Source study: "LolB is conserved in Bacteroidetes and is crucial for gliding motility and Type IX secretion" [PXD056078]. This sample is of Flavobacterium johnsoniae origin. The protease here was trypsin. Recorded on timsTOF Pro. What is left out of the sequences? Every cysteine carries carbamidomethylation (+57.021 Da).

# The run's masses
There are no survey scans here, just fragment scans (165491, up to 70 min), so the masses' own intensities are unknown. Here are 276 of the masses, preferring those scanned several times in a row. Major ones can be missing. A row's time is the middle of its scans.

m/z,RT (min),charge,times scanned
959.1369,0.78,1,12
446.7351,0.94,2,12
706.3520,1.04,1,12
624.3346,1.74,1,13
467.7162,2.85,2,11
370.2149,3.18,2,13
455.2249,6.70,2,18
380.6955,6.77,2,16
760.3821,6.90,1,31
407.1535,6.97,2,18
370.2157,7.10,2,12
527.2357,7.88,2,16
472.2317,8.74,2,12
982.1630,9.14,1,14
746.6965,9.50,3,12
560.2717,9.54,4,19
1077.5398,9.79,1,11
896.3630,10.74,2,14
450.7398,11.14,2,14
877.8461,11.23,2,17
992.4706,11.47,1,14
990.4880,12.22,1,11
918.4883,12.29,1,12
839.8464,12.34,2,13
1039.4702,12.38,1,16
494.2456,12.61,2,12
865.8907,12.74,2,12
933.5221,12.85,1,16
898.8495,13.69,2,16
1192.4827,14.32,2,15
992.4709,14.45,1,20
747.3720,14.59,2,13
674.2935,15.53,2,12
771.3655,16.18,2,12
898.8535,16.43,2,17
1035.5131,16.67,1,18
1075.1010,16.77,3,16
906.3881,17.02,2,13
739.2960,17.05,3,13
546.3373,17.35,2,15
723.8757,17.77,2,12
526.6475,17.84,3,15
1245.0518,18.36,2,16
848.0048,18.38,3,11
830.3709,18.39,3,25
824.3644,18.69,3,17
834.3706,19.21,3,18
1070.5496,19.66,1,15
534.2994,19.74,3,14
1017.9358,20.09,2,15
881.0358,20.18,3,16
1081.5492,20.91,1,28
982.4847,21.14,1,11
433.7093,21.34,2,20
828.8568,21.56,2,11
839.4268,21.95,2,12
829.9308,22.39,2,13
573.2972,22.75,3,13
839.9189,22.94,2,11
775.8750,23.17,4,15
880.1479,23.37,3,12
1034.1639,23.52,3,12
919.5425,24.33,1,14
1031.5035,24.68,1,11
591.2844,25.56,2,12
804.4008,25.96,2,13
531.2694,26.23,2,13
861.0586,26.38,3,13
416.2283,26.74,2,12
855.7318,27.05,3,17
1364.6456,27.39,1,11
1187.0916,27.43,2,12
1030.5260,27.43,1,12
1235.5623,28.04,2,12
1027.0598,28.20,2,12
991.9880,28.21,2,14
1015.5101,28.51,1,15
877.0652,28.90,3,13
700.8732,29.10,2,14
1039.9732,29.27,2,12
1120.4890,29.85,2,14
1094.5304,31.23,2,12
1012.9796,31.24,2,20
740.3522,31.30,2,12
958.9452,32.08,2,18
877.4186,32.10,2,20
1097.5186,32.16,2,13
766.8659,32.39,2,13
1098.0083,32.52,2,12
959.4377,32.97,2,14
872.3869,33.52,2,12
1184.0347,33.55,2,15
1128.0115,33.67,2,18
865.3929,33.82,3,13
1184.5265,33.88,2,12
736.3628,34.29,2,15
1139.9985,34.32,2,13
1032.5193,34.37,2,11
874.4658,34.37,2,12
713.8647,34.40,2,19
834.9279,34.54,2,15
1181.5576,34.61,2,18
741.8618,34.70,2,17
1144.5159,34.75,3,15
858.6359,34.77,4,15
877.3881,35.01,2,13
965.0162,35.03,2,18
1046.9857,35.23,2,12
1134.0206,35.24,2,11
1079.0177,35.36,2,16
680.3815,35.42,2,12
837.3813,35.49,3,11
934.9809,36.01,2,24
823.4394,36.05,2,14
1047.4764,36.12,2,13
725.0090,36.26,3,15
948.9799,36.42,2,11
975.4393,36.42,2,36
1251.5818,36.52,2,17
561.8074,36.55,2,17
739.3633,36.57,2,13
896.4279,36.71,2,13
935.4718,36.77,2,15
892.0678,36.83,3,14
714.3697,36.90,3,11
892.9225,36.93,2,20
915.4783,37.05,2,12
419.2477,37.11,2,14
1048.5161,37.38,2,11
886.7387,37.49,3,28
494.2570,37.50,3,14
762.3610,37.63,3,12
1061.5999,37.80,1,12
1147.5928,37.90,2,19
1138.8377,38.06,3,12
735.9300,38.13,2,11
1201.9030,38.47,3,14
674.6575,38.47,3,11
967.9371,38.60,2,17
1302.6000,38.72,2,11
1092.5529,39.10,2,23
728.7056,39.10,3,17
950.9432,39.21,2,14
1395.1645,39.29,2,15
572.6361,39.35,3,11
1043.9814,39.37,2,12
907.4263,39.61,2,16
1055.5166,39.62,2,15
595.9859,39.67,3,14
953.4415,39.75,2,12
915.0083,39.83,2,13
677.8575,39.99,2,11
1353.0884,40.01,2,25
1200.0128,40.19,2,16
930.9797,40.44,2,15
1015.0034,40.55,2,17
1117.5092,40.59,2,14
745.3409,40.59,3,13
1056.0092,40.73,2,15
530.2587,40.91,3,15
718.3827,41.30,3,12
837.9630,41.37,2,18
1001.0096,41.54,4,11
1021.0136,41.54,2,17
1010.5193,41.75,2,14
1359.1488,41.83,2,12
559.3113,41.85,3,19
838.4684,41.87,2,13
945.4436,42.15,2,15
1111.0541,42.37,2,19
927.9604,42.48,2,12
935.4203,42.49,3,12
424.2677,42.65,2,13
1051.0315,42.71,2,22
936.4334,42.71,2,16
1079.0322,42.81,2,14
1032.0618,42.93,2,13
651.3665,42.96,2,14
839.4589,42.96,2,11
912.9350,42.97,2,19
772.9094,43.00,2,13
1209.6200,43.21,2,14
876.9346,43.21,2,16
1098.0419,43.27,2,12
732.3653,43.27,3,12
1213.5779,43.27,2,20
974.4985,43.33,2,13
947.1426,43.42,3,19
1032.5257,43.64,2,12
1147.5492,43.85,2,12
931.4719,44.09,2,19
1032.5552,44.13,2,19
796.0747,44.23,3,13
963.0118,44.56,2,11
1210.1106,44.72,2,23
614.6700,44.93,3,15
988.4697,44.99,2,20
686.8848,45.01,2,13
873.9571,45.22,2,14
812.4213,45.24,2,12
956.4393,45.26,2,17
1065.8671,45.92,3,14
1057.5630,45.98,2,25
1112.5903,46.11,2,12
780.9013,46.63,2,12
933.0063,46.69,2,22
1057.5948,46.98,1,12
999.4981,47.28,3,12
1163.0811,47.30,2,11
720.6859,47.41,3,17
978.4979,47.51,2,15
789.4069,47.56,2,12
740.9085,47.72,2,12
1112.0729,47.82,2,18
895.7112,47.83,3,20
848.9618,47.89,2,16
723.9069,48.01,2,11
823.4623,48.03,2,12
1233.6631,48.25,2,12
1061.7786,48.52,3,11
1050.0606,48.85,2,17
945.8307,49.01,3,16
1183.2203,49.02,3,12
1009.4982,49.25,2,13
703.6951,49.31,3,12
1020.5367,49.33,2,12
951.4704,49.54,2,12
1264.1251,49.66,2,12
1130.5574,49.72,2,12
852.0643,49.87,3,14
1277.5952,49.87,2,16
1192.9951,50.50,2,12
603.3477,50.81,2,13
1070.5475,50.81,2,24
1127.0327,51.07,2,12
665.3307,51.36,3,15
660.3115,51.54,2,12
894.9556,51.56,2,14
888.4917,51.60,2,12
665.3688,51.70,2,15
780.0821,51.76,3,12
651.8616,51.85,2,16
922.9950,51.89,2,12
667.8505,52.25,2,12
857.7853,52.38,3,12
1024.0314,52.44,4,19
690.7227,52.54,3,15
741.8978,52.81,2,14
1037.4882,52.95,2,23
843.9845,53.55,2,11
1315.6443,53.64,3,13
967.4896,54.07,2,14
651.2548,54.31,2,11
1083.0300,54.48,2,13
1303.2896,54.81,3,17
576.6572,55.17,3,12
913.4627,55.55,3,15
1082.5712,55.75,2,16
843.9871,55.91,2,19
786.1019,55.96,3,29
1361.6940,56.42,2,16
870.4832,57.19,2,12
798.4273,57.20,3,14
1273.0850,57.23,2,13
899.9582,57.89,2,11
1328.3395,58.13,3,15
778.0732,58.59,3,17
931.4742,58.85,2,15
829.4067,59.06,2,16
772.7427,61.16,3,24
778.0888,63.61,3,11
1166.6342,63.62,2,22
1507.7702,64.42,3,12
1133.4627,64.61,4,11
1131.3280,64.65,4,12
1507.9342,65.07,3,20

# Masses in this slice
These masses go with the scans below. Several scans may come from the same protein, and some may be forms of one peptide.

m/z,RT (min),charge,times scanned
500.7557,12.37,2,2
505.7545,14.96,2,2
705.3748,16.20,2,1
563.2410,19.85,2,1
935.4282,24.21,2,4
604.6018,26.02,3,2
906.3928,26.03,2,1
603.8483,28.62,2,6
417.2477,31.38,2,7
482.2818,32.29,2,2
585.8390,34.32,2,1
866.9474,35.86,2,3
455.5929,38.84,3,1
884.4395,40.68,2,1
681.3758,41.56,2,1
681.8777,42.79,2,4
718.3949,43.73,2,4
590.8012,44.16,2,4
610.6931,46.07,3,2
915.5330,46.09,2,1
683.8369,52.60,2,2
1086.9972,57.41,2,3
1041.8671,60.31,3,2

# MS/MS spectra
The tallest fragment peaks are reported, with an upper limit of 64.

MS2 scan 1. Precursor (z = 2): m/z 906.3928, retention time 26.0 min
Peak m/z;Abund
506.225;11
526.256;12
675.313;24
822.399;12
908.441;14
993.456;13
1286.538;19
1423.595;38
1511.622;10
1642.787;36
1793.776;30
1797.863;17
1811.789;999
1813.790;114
Rank 1: LSTSHGEFYDSYYSR [low, 60%]
Source protein: SusC-like TonB-dependent receptor (Fjoh_3127, A5FF77), if the peptide is right
Marked peaks:
b5: 526.256
y5: 675.313
y10: 1286.538
y11: 1423.595
precursor: 1811.789

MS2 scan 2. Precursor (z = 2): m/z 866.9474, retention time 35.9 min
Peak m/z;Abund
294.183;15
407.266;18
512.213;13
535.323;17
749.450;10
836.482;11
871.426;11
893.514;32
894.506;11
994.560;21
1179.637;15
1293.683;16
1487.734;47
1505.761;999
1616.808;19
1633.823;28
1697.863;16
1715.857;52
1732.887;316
Rank 1: VQPDGGGQTGSTLQIFK [very high, 99%]
Source protein: SusC-like TonB-dependent receptor (Fjoh_3127, A5FF77)
Marked peaks:
y2: 294.183
y3: 407.266
internal-PDGGGQ: 512.213
y4: 535.323
y6: 749.450
y7: 836.482
y8: 893.514
y9: 994.560
y11: 1179.637
y13: 1293.683
y15: 1505.761
y16-NH3: 1616.808
y16: 1633.823
precursor: 1732.887

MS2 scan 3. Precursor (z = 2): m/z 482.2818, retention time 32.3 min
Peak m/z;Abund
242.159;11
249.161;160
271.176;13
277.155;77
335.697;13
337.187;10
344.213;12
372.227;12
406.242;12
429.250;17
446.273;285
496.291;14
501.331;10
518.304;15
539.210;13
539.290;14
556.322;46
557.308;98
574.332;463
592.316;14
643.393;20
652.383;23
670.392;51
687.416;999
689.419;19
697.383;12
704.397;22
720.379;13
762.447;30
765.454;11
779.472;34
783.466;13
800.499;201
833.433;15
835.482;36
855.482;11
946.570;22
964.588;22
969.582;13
Rank 1: YLLQGTLR [very high, 99%]
Source protein: SusC-like TonB-dependent receptor (Fjoh_3127, A5FF77)
Marked peaks:
a2: 249.161
y2-NH3: 271.176
b2: 277.155
y6-NH3^2+: 335.697
y6^2+: 344.213
b3-H2O: 372.227
y4-NH3: 429.250
y4: 446.273
y5-H2O: 556.322
b5-H2O: 557.308
y5: 574.332
y6-NH3: 670.392
y6: 687.416
y7: 800.499

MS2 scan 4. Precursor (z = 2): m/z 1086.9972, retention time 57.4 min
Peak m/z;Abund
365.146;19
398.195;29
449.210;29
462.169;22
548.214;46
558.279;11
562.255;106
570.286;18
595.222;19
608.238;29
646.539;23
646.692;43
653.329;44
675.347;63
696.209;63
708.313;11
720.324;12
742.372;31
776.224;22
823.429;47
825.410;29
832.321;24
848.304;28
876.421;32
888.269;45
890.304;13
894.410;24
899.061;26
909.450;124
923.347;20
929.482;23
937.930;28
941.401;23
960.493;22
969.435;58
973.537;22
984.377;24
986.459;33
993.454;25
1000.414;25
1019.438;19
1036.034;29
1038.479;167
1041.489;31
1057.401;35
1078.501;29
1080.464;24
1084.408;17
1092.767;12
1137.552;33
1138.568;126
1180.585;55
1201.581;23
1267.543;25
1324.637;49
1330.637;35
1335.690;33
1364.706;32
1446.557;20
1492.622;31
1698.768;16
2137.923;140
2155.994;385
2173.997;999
Rank 1: NSYDNTNNIVESFLNWDK [very high, 99%]
Source protein: SusC-like TonB-dependent receptor (Fjoh_3127, A5FF77)
Marked peaks:
b3: 365.146
b4-H2O: 462.169
y4: 562.255
y5: 675.347
y7: 909.450
b8: 923.347
y16^2+: 986.459
y8: 1038.479
precursor-NH3^2+: 1078.501
y9: 1137.552
y11: 1364.706

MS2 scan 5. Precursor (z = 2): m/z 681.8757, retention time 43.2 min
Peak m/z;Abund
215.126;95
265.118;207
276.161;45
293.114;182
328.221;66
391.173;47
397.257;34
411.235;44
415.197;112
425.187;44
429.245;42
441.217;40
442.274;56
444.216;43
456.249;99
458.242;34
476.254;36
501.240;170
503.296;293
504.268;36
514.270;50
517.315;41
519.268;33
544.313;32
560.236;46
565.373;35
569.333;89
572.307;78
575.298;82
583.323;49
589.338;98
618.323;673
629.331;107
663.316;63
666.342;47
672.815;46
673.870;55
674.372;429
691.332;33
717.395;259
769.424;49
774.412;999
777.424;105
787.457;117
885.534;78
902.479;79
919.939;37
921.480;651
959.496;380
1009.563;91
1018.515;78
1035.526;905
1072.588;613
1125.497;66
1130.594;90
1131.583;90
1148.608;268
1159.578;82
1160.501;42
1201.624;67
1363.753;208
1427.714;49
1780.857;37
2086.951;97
Rank 1: TLINFGVN(+0.98)GSALR [very high, 99%]
Source protein: SusC-like TonB-dependent receptor (Fjoh_3127, A5FF77)
Marked peaks:
b3: 328.221
y4-NH3: 429.245
b4: 442.274
y5: 503.296
b5-NH3: 572.307
b5: 589.338
y6: 618.323
b6-NH3: 629.331
y7: 717.395
y8: 774.412
y9: 921.480
y10: 1035.526
y11-H2O: 1130.594
y11-NH3: 1131.583
y11: 1148.608

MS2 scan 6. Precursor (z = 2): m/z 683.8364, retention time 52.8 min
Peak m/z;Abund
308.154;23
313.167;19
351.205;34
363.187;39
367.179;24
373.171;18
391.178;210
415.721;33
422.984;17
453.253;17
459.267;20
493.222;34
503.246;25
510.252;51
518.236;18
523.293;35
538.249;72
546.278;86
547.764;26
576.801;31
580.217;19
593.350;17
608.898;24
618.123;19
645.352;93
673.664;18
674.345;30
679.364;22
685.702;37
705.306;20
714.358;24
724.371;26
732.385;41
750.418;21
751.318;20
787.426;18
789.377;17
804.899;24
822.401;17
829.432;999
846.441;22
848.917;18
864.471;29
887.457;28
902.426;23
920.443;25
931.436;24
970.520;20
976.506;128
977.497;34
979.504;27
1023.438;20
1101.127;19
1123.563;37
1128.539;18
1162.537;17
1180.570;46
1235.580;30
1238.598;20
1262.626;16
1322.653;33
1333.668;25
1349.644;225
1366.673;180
Rank 1: WGFFPSVGGAWR [very high, 99%]
Source protein: SusC-like TonB-dependent receptor (Fjoh_3127, A5FF77)
Marked peaks:
a3: 363.187
b3-H2O: 373.171
b3: 391.178
a4: 510.252
b4: 538.249
y5: 546.278
y6: 645.352
y7-H2O: 714.358
y7: 732.385
y8: 829.432
y9: 976.506
y10: 1123.563
y11: 1180.570
precursor: 1366.673

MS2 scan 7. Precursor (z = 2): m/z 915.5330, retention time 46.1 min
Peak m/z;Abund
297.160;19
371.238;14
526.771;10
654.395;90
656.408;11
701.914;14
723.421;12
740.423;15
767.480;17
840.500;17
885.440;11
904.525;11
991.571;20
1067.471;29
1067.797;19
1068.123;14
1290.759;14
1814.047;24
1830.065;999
Rank 1: NTVLLQAVSHLPVSPVR [high, 90%]
Source protein: SusC-like TonB-dependent receptor (Fjoh_3127, A5FF77)
Marked peaks:
b3-H2O: 297.160
y3: 371.238
y6: 654.395
y13^2+: 701.914
y7: 767.480
y9: 991.571
precursor: 1830.065

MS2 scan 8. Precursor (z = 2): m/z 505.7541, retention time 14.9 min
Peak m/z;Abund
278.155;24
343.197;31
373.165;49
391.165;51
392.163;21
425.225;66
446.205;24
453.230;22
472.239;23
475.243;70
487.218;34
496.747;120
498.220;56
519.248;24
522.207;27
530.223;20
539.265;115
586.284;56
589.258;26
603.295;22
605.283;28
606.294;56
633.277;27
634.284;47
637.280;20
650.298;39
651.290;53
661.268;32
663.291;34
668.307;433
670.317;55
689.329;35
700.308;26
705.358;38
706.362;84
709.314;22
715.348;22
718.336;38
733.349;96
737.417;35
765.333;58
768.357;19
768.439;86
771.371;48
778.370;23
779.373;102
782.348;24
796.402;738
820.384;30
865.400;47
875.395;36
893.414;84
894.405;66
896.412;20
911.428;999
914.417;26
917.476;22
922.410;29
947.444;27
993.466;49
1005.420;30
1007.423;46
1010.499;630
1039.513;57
Rank 1: VDKENFMK [very high, 99%]
Source protein: SusC-like TonB-dependent receptor (Fjoh_3127, A5FF77)
Marked peaks:
y2: 278.155
b3: 343.197
y3: 425.225
b4: 472.239
internal-DKEN: 487.218
precursor-H2O^2+: 496.747
y4: 539.265
b5: 586.284
y5-H2O: 650.298
y5: 668.307
a6: 705.358
b6-H2O: 715.348
b6: 733.349
y6-NH3: 779.373
y6: 796.402
y7-H2O: 893.414
y7-NH3: 894.405
y7: 911.428
precursor: 1010.499

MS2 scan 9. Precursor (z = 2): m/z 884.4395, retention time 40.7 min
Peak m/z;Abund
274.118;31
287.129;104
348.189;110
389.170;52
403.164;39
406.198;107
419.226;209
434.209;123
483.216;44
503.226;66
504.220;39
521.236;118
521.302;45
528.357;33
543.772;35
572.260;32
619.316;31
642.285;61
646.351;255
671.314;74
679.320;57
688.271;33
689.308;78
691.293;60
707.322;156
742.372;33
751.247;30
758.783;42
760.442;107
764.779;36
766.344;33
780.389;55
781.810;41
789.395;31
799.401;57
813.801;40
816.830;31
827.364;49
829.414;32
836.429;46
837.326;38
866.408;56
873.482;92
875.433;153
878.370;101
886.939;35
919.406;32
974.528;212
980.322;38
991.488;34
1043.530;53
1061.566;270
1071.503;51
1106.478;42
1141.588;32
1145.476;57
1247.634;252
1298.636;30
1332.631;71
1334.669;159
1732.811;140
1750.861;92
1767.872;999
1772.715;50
Rank 1: TANFSWSTNLNLASNK [very high, 99%]
Source protein: SusC-like TonB-dependent receptor (Fjoh_3127, A5FF77)
Marked peaks:
internal-SW: 274.118
y3: 348.189
y4: 419.226
b4: 434.209
b5-H2O: 503.226
b5: 521.236
y6: 646.351
a6: 679.320
b6-H2O: 689.308
b6: 707.322
y14-H2O^2+: 789.395
y8: 873.482
precursor-H2O^2+: 875.433
b8-NH3: 878.370
y9: 974.528
y10-H2O: 1043.530
y10: 1061.566
y11: 1247.634
b12-NH3: 1332.631
y12: 1334.669
precursor: 1767.872

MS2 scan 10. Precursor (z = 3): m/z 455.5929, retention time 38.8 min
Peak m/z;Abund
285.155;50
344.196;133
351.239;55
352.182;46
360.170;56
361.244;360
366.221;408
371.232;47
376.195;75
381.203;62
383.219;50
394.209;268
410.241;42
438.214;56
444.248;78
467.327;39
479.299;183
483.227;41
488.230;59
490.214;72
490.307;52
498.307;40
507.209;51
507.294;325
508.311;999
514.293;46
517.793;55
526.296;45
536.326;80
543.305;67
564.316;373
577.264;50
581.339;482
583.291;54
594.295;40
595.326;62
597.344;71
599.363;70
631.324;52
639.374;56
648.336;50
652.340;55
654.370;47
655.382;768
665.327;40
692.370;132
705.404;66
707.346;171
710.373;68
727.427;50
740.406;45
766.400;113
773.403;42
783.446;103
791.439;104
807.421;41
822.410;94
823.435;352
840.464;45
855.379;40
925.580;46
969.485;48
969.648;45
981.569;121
Rank 1: EGKPLGQFFTLK [high, 90%]
Source protein: SusC-like TonB-dependent receptor (Fjoh_3127, A5FF77)
Marked peaks:
y3: 361.244
y6-H2O^2+: 383.219
b4-H2O: 394.209
y4-H2O: 490.307
b5-H2O: 507.294
y4: 508.311
b6-H2O: 564.316
y10-NH3^2+: 581.339
y5: 655.382
b7-H2O: 692.370
b7: 710.373
y6-NH3: 766.400
y6: 783.446
y7-NH3: 823.435
y7: 840.464

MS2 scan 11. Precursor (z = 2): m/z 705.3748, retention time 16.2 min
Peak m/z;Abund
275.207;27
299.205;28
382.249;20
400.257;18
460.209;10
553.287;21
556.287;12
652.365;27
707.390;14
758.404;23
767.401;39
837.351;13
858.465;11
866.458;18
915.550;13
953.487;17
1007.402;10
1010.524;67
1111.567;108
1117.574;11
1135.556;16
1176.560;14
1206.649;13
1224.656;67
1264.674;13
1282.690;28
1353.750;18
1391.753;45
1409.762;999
Rank 1: GKITGSVDVYDKK [high, 90%]
Source protein: SusC-like TonB-dependent receptor (Fjoh_3127, A5FF77)
Marked peaks:
y2: 275.207
b3: 299.205
b4-H2O: 382.249
b4: 400.257
y4: 553.287
y10^2+: 556.287
y5: 652.365
b8: 758.404
y6: 767.401
y7: 866.458
y8: 953.487
y9: 1010.524
y10: 1111.567
b11-H2O: 1117.574
b11: 1135.556
y11-H2O: 1206.649
y11: 1224.656
precursor: 1409.762

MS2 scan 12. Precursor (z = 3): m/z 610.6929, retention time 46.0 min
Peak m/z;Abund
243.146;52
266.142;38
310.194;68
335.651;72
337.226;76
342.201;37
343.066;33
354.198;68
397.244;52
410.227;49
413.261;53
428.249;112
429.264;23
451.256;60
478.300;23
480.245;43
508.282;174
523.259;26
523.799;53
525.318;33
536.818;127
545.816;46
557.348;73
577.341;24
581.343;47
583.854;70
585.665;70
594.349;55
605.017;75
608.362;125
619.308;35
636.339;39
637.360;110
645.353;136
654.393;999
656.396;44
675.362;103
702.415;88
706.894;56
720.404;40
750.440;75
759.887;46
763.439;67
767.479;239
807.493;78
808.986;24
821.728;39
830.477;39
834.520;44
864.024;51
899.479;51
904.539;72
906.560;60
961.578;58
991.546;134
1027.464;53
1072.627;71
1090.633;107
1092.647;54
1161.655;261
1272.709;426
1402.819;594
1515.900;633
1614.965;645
Rank 1: NTVLLQAVSHLPVSPVR [very high, 99%]
Source protein: SusC-like TonB-dependent receptor (Fjoh_3127, A5FF77)
Marked peaks:
internal-LPVS: 397.244
b4: 428.249
y10-H2O^2+: 536.818
y10^2+: 545.816
y5: 557.348
y11^2+: 581.343
precursor-NH3^3+: 605.017
b12^2+: 637.360
y6: 654.393
y7-NH3: 750.440
y7: 767.479
y8: 904.539
y10-H2O: 1072.627
y10: 1090.633
y11: 1161.655
y12-NH3: 1272.709
y13: 1402.819
y14: 1515.900
y15: 1614.965

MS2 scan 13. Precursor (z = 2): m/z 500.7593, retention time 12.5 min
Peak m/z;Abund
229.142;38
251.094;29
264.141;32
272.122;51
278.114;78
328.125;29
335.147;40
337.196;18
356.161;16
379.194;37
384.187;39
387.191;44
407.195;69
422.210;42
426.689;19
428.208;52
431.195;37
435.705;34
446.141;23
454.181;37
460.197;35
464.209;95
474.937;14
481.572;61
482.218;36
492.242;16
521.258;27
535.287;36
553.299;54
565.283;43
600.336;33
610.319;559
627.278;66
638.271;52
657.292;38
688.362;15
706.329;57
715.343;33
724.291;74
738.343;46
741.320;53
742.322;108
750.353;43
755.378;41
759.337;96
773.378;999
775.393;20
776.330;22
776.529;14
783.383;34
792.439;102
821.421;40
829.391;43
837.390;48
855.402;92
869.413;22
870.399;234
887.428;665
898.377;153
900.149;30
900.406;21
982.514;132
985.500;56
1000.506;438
Rank 1: LNYGYKDK [very high, 99%]
Source protein: SusC-like TonB-dependent receptor (Fjoh_3127, A5FF77)
Marked peaks:
internal-NY: 278.114
y6^2+: 387.191
internal-YKD: 407.195
b4-NH3: 431.195
y7-NH3^2+: 435.705
precursor-NH3^2+: 492.242
y4-H2O: 535.287
y4: 553.299
y5: 610.319
y6-H2O: 755.378
y6: 773.378
b7-NH3: 837.390
y7-H2O: 869.413
y7-NH3: 870.399
y7: 887.428
precursor: 1000.506

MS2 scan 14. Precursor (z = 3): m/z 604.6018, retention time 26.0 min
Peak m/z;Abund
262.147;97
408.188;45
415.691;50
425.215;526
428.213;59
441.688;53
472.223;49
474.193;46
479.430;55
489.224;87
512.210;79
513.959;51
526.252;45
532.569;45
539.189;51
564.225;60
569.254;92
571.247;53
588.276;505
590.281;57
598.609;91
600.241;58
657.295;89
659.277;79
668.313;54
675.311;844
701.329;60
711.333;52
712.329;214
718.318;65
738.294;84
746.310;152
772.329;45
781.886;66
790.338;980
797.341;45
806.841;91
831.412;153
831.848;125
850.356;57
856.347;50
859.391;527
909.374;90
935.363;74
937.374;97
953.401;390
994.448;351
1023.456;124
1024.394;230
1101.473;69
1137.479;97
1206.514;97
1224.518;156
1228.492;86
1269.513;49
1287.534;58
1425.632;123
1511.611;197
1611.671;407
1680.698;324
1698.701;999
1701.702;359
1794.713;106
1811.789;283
Rank 1: LSTSHGEFYDSYYSR [very high, 99%]
Source protein: SusC-like TonB-dependent receptor (Fjoh_3127, A5FF77)
Marked peaks:
y2: 262.147
y3-NH3: 408.188
y3: 425.215
b10^2+: 569.254
y4-NH3: 571.247
y4: 588.276
y5-H2O: 657.295
y5: 675.311
b7: 712.329
y6-H2O: 772.329
y6: 790.338
y13-H2O^2+: 797.341
b8: 859.391
y7: 953.401
b10: 1137.479
b11-H2O: 1206.514
b11: 1224.518
y10-NH3: 1269.513
y13: 1611.671
y14-H2O: 1680.698
y14: 1698.701
precursor: 1811.789

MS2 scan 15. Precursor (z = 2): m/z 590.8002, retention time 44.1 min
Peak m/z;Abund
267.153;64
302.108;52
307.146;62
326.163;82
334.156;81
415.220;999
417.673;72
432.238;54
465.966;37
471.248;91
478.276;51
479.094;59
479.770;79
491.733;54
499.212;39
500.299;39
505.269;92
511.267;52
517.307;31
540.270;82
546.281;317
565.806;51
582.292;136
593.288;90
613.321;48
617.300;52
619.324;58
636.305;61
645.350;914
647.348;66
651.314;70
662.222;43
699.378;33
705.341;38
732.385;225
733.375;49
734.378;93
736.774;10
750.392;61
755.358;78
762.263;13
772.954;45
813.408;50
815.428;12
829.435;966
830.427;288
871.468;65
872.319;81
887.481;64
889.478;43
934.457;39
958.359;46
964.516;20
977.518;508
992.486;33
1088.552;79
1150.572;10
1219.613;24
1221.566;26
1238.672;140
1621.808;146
Relative to scan 6, the neutral mass is about 186.07 Da lighter. Recurring here: that scan's y5, y6, y7 and y8.
Rank 1: GFFPSVGGAWR [very high, 99%]
Source protein: SusC-like TonB-dependent receptor (Fjoh_3127, A5FF77)
Marked peaks:
b3-H2O: 334.156
y8^2+: 415.220
y3: 432.238
y4-H2O: 471.248
y5: 546.281
precursor-NH3^2+: 582.292
y6: 645.350
y7: 732.385
y8: 829.435

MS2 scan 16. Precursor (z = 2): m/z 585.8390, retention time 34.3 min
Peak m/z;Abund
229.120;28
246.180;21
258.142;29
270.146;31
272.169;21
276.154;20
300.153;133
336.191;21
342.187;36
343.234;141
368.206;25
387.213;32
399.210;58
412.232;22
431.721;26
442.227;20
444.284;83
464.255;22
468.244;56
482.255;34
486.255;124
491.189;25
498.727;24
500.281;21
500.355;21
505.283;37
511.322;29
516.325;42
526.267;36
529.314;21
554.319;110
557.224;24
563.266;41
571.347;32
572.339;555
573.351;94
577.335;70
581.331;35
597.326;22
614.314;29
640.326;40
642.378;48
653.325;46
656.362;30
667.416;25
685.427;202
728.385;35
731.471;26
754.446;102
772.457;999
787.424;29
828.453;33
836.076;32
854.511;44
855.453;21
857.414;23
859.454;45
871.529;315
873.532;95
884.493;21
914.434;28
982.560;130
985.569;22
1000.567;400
Rank 1: GIEVSLGATPVK [very high, 99%]
Source protein: SusC-like TonB-dependent receptor (Fjoh_3127, A5FF77)
Marked peaks:
internal-EV: 229.120
y2: 246.180
internal-ATP: 270.146
b3: 300.153
y3: 343.234
y4: 444.284
b5-H2O: 468.244
b5: 486.255
y6-H2O: 554.319
y6: 572.339
precursor-NH3^2+: 577.335
b6-H2O: 581.331
b7: 656.362
y7-H2O: 667.416
y7: 685.427
y8-H2O: 754.446
y8: 772.457
b9: 828.453
y9-NH3: 854.511
y9: 871.529
y10-H2O: 982.560
y10: 1000.567

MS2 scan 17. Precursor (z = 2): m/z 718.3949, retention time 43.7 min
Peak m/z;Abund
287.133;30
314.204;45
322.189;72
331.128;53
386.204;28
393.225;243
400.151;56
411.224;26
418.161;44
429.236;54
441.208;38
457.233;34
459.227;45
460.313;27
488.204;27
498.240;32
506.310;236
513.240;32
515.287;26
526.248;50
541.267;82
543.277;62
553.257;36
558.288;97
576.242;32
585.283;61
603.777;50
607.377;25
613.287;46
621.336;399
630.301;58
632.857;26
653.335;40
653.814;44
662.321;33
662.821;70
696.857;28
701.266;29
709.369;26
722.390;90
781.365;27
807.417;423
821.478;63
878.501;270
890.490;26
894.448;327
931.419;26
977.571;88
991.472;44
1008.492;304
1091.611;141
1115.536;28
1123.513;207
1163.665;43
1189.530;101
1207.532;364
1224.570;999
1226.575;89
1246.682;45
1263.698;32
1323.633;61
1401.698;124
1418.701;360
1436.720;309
Rank 1: TATANVGVDFSILK [high, 90%]
Source protein: SusC-like TonB-dependent receptor (Fjoh_3127, A5FF77)
Marked peaks:
b5-H2O: 441.208
y4: 460.313
b6-NH3: 541.267
b6: 558.288
y5: 607.377
y7: 821.478
y8: 878.501
y9: 977.571
y10: 1091.611
y12-NH3: 1246.682
y12: 1263.698
Probable co-eluting peptide: LVTDNSWDIAFR (2+, m/z 718.86): y2 322.189, y3 393.225, b4 429.236, y4 506.310, b5 543.277, y5 621.336, y6 807.417, y7 894.448, b8 931.419, y8 1008.492, b10 1115.536, y9 1123.513, y10 1224.570, y11 1323.633

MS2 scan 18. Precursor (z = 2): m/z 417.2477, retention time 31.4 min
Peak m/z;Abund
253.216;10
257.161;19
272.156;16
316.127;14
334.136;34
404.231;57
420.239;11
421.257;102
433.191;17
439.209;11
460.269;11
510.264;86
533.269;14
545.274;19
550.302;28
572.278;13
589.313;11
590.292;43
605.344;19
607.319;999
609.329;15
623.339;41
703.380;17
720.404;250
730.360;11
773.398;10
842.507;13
Rank 1: LIGEFVR [very high, 99%]
Source protein: SusC-like TonB-dependent receptor (Fjoh_3127, A5FF77)
Marked peaks:
y2-NH3: 257.161
y3-NH3: 404.231
y3: 421.257
y4-NH3: 533.269
y4: 550.302
y5-H2O: 589.313
y5-NH3: 590.292
y5: 607.319
y6-NH3: 703.380
y6: 720.404

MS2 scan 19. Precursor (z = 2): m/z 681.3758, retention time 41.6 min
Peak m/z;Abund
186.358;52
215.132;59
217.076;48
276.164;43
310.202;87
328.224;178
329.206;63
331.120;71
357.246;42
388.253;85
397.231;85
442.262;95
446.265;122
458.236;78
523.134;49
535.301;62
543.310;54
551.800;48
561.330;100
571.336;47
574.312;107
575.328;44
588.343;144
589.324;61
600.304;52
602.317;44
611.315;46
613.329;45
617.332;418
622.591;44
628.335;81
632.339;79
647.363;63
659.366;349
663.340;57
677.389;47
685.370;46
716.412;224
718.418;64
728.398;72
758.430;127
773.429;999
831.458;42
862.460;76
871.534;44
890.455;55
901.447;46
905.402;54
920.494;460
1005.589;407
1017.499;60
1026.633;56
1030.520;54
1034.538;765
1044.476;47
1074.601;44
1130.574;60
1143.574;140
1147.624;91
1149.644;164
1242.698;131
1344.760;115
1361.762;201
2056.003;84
Compared with scan 5, this peptide measures about 1.00 Da lighter. Recurring here: that scan's b3 and b5. Moved by the same mass: that scan's y6 to 617.332, y7 to 716.412, y8 to 773.429, y9 to 920.494, y10 to 1034.538.
Rank 1: TLINFGVNGSALR [very high, 99%]
Source protein: SusC-like TonB-dependent receptor (Fjoh_3127, A5FF77)
Marked peaks:
b3: 328.224
b4: 442.262
y4: 446.265
y11^2+: 574.312
b5: 589.324
y6-NH3: 600.304
y6: 617.332
b6-H2O: 628.335
y7: 716.412
b7-NH3: 728.398
y8: 773.429
y9: 920.494
y10-NH3: 1017.499
y10: 1034.538
y11-NH3: 1130.574
y11: 1147.624
y12-H2O: 1242.698

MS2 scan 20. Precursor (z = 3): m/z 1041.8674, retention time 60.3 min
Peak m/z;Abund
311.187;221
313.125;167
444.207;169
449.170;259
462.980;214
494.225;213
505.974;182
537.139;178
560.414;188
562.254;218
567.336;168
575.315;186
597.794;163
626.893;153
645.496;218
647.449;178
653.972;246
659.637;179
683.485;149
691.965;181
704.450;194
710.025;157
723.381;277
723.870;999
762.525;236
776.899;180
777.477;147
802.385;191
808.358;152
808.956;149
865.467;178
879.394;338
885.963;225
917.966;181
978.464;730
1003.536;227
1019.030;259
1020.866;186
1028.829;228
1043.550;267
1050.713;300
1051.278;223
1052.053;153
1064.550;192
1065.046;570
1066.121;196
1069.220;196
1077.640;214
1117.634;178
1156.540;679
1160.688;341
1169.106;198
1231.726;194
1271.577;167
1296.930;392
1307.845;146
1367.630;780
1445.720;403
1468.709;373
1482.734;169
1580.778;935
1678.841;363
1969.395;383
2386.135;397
Rank 1: TTDMIFNYAVNPVLVPVGTIVANGGTMSNK [high, 90%]
Source protein: SusC-like TonB-dependent receptor (Fjoh_3127, A5FF77)
Marked peaks:
b4: 449.170
b5: 562.254
y15^2+: 723.381
y8: 808.358
y9: 879.394
y10: 978.464
b10: 1156.540
b12: 1367.630
y15: 1445.720
b15: 1678.841

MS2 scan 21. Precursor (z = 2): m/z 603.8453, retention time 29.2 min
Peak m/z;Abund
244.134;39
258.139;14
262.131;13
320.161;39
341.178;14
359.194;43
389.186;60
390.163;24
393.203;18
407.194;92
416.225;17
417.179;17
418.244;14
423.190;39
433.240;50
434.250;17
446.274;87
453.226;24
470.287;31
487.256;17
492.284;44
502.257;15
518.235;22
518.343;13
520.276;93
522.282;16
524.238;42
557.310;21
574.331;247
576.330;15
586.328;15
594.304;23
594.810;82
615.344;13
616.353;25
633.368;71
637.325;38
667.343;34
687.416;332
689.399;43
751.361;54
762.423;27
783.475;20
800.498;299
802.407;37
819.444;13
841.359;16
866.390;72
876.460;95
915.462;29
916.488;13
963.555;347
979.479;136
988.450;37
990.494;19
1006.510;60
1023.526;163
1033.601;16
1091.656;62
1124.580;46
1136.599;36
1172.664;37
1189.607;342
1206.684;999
Against scan 3, the neutral mass is about 243.13 Da heavier. Recurring here: scan 3's y4, y5, y6 and y7. Moved by the same mass: that scan's b2 to 520.276 (b4 here).
Rank 1: DKYLLQGTLR [very high, 99%]
Source protein: SusC-like TonB-dependent receptor (Fjoh_3127, A5FF77)
Marked peaks:
b2: 244.134
b3-H2O: 389.186
b3-NH3: 390.163
b3: 407.194
y4: 446.274
a4: 492.284
b4: 520.276
y5-NH3: 557.310
y5: 574.331
b5-H2O: 615.344
b5: 633.368
y6: 687.416
y7-NH3: 783.475
y7: 800.498
y8: 963.555
y9: 1091.656
precursor: 1206.684
Probable co-eluting peptide: QVLDNLTM(+15.99)EK (2+, m/z 603.81): y3 423.190, y4 524.238, y5 637.325, y6 751.361, y7 866.390, y8 979.479

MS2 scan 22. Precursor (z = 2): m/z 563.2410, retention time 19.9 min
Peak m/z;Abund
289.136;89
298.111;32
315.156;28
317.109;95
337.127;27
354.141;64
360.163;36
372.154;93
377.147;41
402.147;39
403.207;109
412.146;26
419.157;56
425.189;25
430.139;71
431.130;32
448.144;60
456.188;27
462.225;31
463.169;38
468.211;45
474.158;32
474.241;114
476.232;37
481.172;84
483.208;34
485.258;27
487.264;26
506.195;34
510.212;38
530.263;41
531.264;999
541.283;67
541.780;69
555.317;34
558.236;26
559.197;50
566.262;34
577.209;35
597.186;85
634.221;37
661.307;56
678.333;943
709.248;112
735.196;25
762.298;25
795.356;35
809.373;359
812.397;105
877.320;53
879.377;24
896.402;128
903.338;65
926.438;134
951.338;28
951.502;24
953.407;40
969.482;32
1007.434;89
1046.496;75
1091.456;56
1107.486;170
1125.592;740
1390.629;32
Rank 1: DGGSMFGANNR [very high, 99%]
Source protein: SusC-like TonB-dependent receptor (Fjoh_3127, A5FF77)
Marked peaks:
b4: 317.109
y3: 403.207
b5-H2O: 430.139
b5: 448.144
y9-H2O^2+: 468.211
y4: 474.241
y5: 531.264
b6-H2O: 577.209
b7-H2O: 634.221
y6-NH3: 661.307
y6: 678.333
y7: 809.373
y8-NH3: 879.377
y8: 896.402

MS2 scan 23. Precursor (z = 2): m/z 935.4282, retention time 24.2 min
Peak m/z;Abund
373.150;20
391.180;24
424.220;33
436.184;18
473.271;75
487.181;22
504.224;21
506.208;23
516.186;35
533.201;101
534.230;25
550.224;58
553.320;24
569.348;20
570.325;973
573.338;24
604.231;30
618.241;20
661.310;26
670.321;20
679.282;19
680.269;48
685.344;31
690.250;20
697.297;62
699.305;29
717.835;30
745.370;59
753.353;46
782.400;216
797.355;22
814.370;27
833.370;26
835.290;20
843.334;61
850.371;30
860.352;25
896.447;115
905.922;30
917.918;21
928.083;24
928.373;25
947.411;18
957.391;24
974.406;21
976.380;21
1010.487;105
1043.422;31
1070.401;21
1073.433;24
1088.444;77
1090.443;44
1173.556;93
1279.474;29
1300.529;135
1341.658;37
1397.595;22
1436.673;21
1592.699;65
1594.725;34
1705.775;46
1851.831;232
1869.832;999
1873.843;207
Rank 1: YNSANFYNNPDPPQTK [very high, 99%]
Source protein: SusC-like TonB-dependent receptor (Fjoh_3127, A5FF77)
Marked peaks:
internal-PPQT: 424.220
b4: 436.184
y4: 473.271
b5-NH3: 533.201
b5: 550.224
y5: 570.325
b6-H2O: 679.282
b6-NH3: 680.269
y6: 685.344
b6: 697.297
y12^2+: 717.835
y13^2+: 753.353
y7: 782.400
b7-NH3: 843.334
b7: 860.352
y8: 896.447
b8-NH3: 957.391
b8: 974.406
y9: 1010.487
b9: 1088.444
y10: 1173.556
b11: 1300.529
b12: 1397.595
precursor: 1869.832

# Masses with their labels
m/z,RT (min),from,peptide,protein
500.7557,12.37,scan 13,LNYGYKDK,SusC-like TonB-dependent receptor (A5FF77)
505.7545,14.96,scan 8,VDKENFMK,SusC-like TonB-dependent receptor (A5FF77)
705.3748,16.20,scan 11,GKITGSVDVYDKK,SusC-like TonB-dependent receptor (A5FF77)
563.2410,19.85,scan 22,DGGSMFGANNR,SusC-like TonB-dependent receptor (A5FF77)
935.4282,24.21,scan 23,YNSANFYNNPDPPQTK,SusC-like TonB-dependent receptor (A5FF77)
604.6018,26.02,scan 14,LSTSHGEFYDSYYSR,SusC-like TonB-dependent receptor (A5FF77)
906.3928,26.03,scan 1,LSTSHGEFYDSYYSR (uncertain),"SusC-like TonB-dependent receptor (A5FF77), if the peptide is right"
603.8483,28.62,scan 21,DKYLLQGTLR,SusC-like TonB-dependent receptor (A5FF77)
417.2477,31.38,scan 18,LIGEFVR,SusC-like TonB-dependent receptor (A5FF77)
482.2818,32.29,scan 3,YLLQGTLR,SusC-like TonB-dependent receptor (A5FF77)
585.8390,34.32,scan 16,GIEVSLGATPVK,SusC-like TonB-dependent receptor (A5FF77)
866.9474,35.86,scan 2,VQPDGGGQTGSTLQIFK,SusC-like TonB-dependent receptor (A5FF77)
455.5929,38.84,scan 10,EGKPLGQFFTLK,SusC-like TonB-dependent receptor (A5FF77)
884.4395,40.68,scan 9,TANFSWSTNLNLASNK,SusC-like TonB-dependent receptor (A5FF77)
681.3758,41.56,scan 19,TLINFGVNGSALR,SusC-like TonB-dependent receptor (A5FF77)
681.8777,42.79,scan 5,TLINFGVN(+0.98)GSALR,SusC-like TonB-dependent receptor (A5FF77)
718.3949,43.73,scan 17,TATANVGVDFSILK,SusC-like TonB-dependent receptor (A5FF77)
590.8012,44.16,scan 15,GFFPSVGGAWR,SusC-like TonB-dependent receptor (A5FF77)
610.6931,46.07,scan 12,NTVLLQAVSHLPVSPVR,SusC-like TonB-dependent receptor (A5FF77)
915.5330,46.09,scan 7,NTVLLQAVSHLPVSPVR,SusC-like TonB-dependent receptor (A5FF77)
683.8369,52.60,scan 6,WGFFPSVGGAWR,SusC-like TonB-dependent receptor (A5FF77)
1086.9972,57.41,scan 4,NSYDNTNNIVESFLNWDK,SusC-like TonB-dependent receptor (A5FF77)
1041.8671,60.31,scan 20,TTDMIFNYAVNPVLVPVGTIVANGGTMSNK,SusC-like TonB-dependent receptor (A5FF77)

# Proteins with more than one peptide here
- Scans 2, 3, 4, 5, 6, 7, 8, 9, 10, 11, 12, 13, 14, 15, 16, 17, 18, 19, 20, 21, 22 and 23: 20 peptides of SusC-like TonB-dependent receptor (Fjoh_3127, A5FF77). These scans cover residues 366-382, 441-502, 569-591, 593-623, 686-770 and 790-818 of its 1003 residues. Scan 1 may belong here too.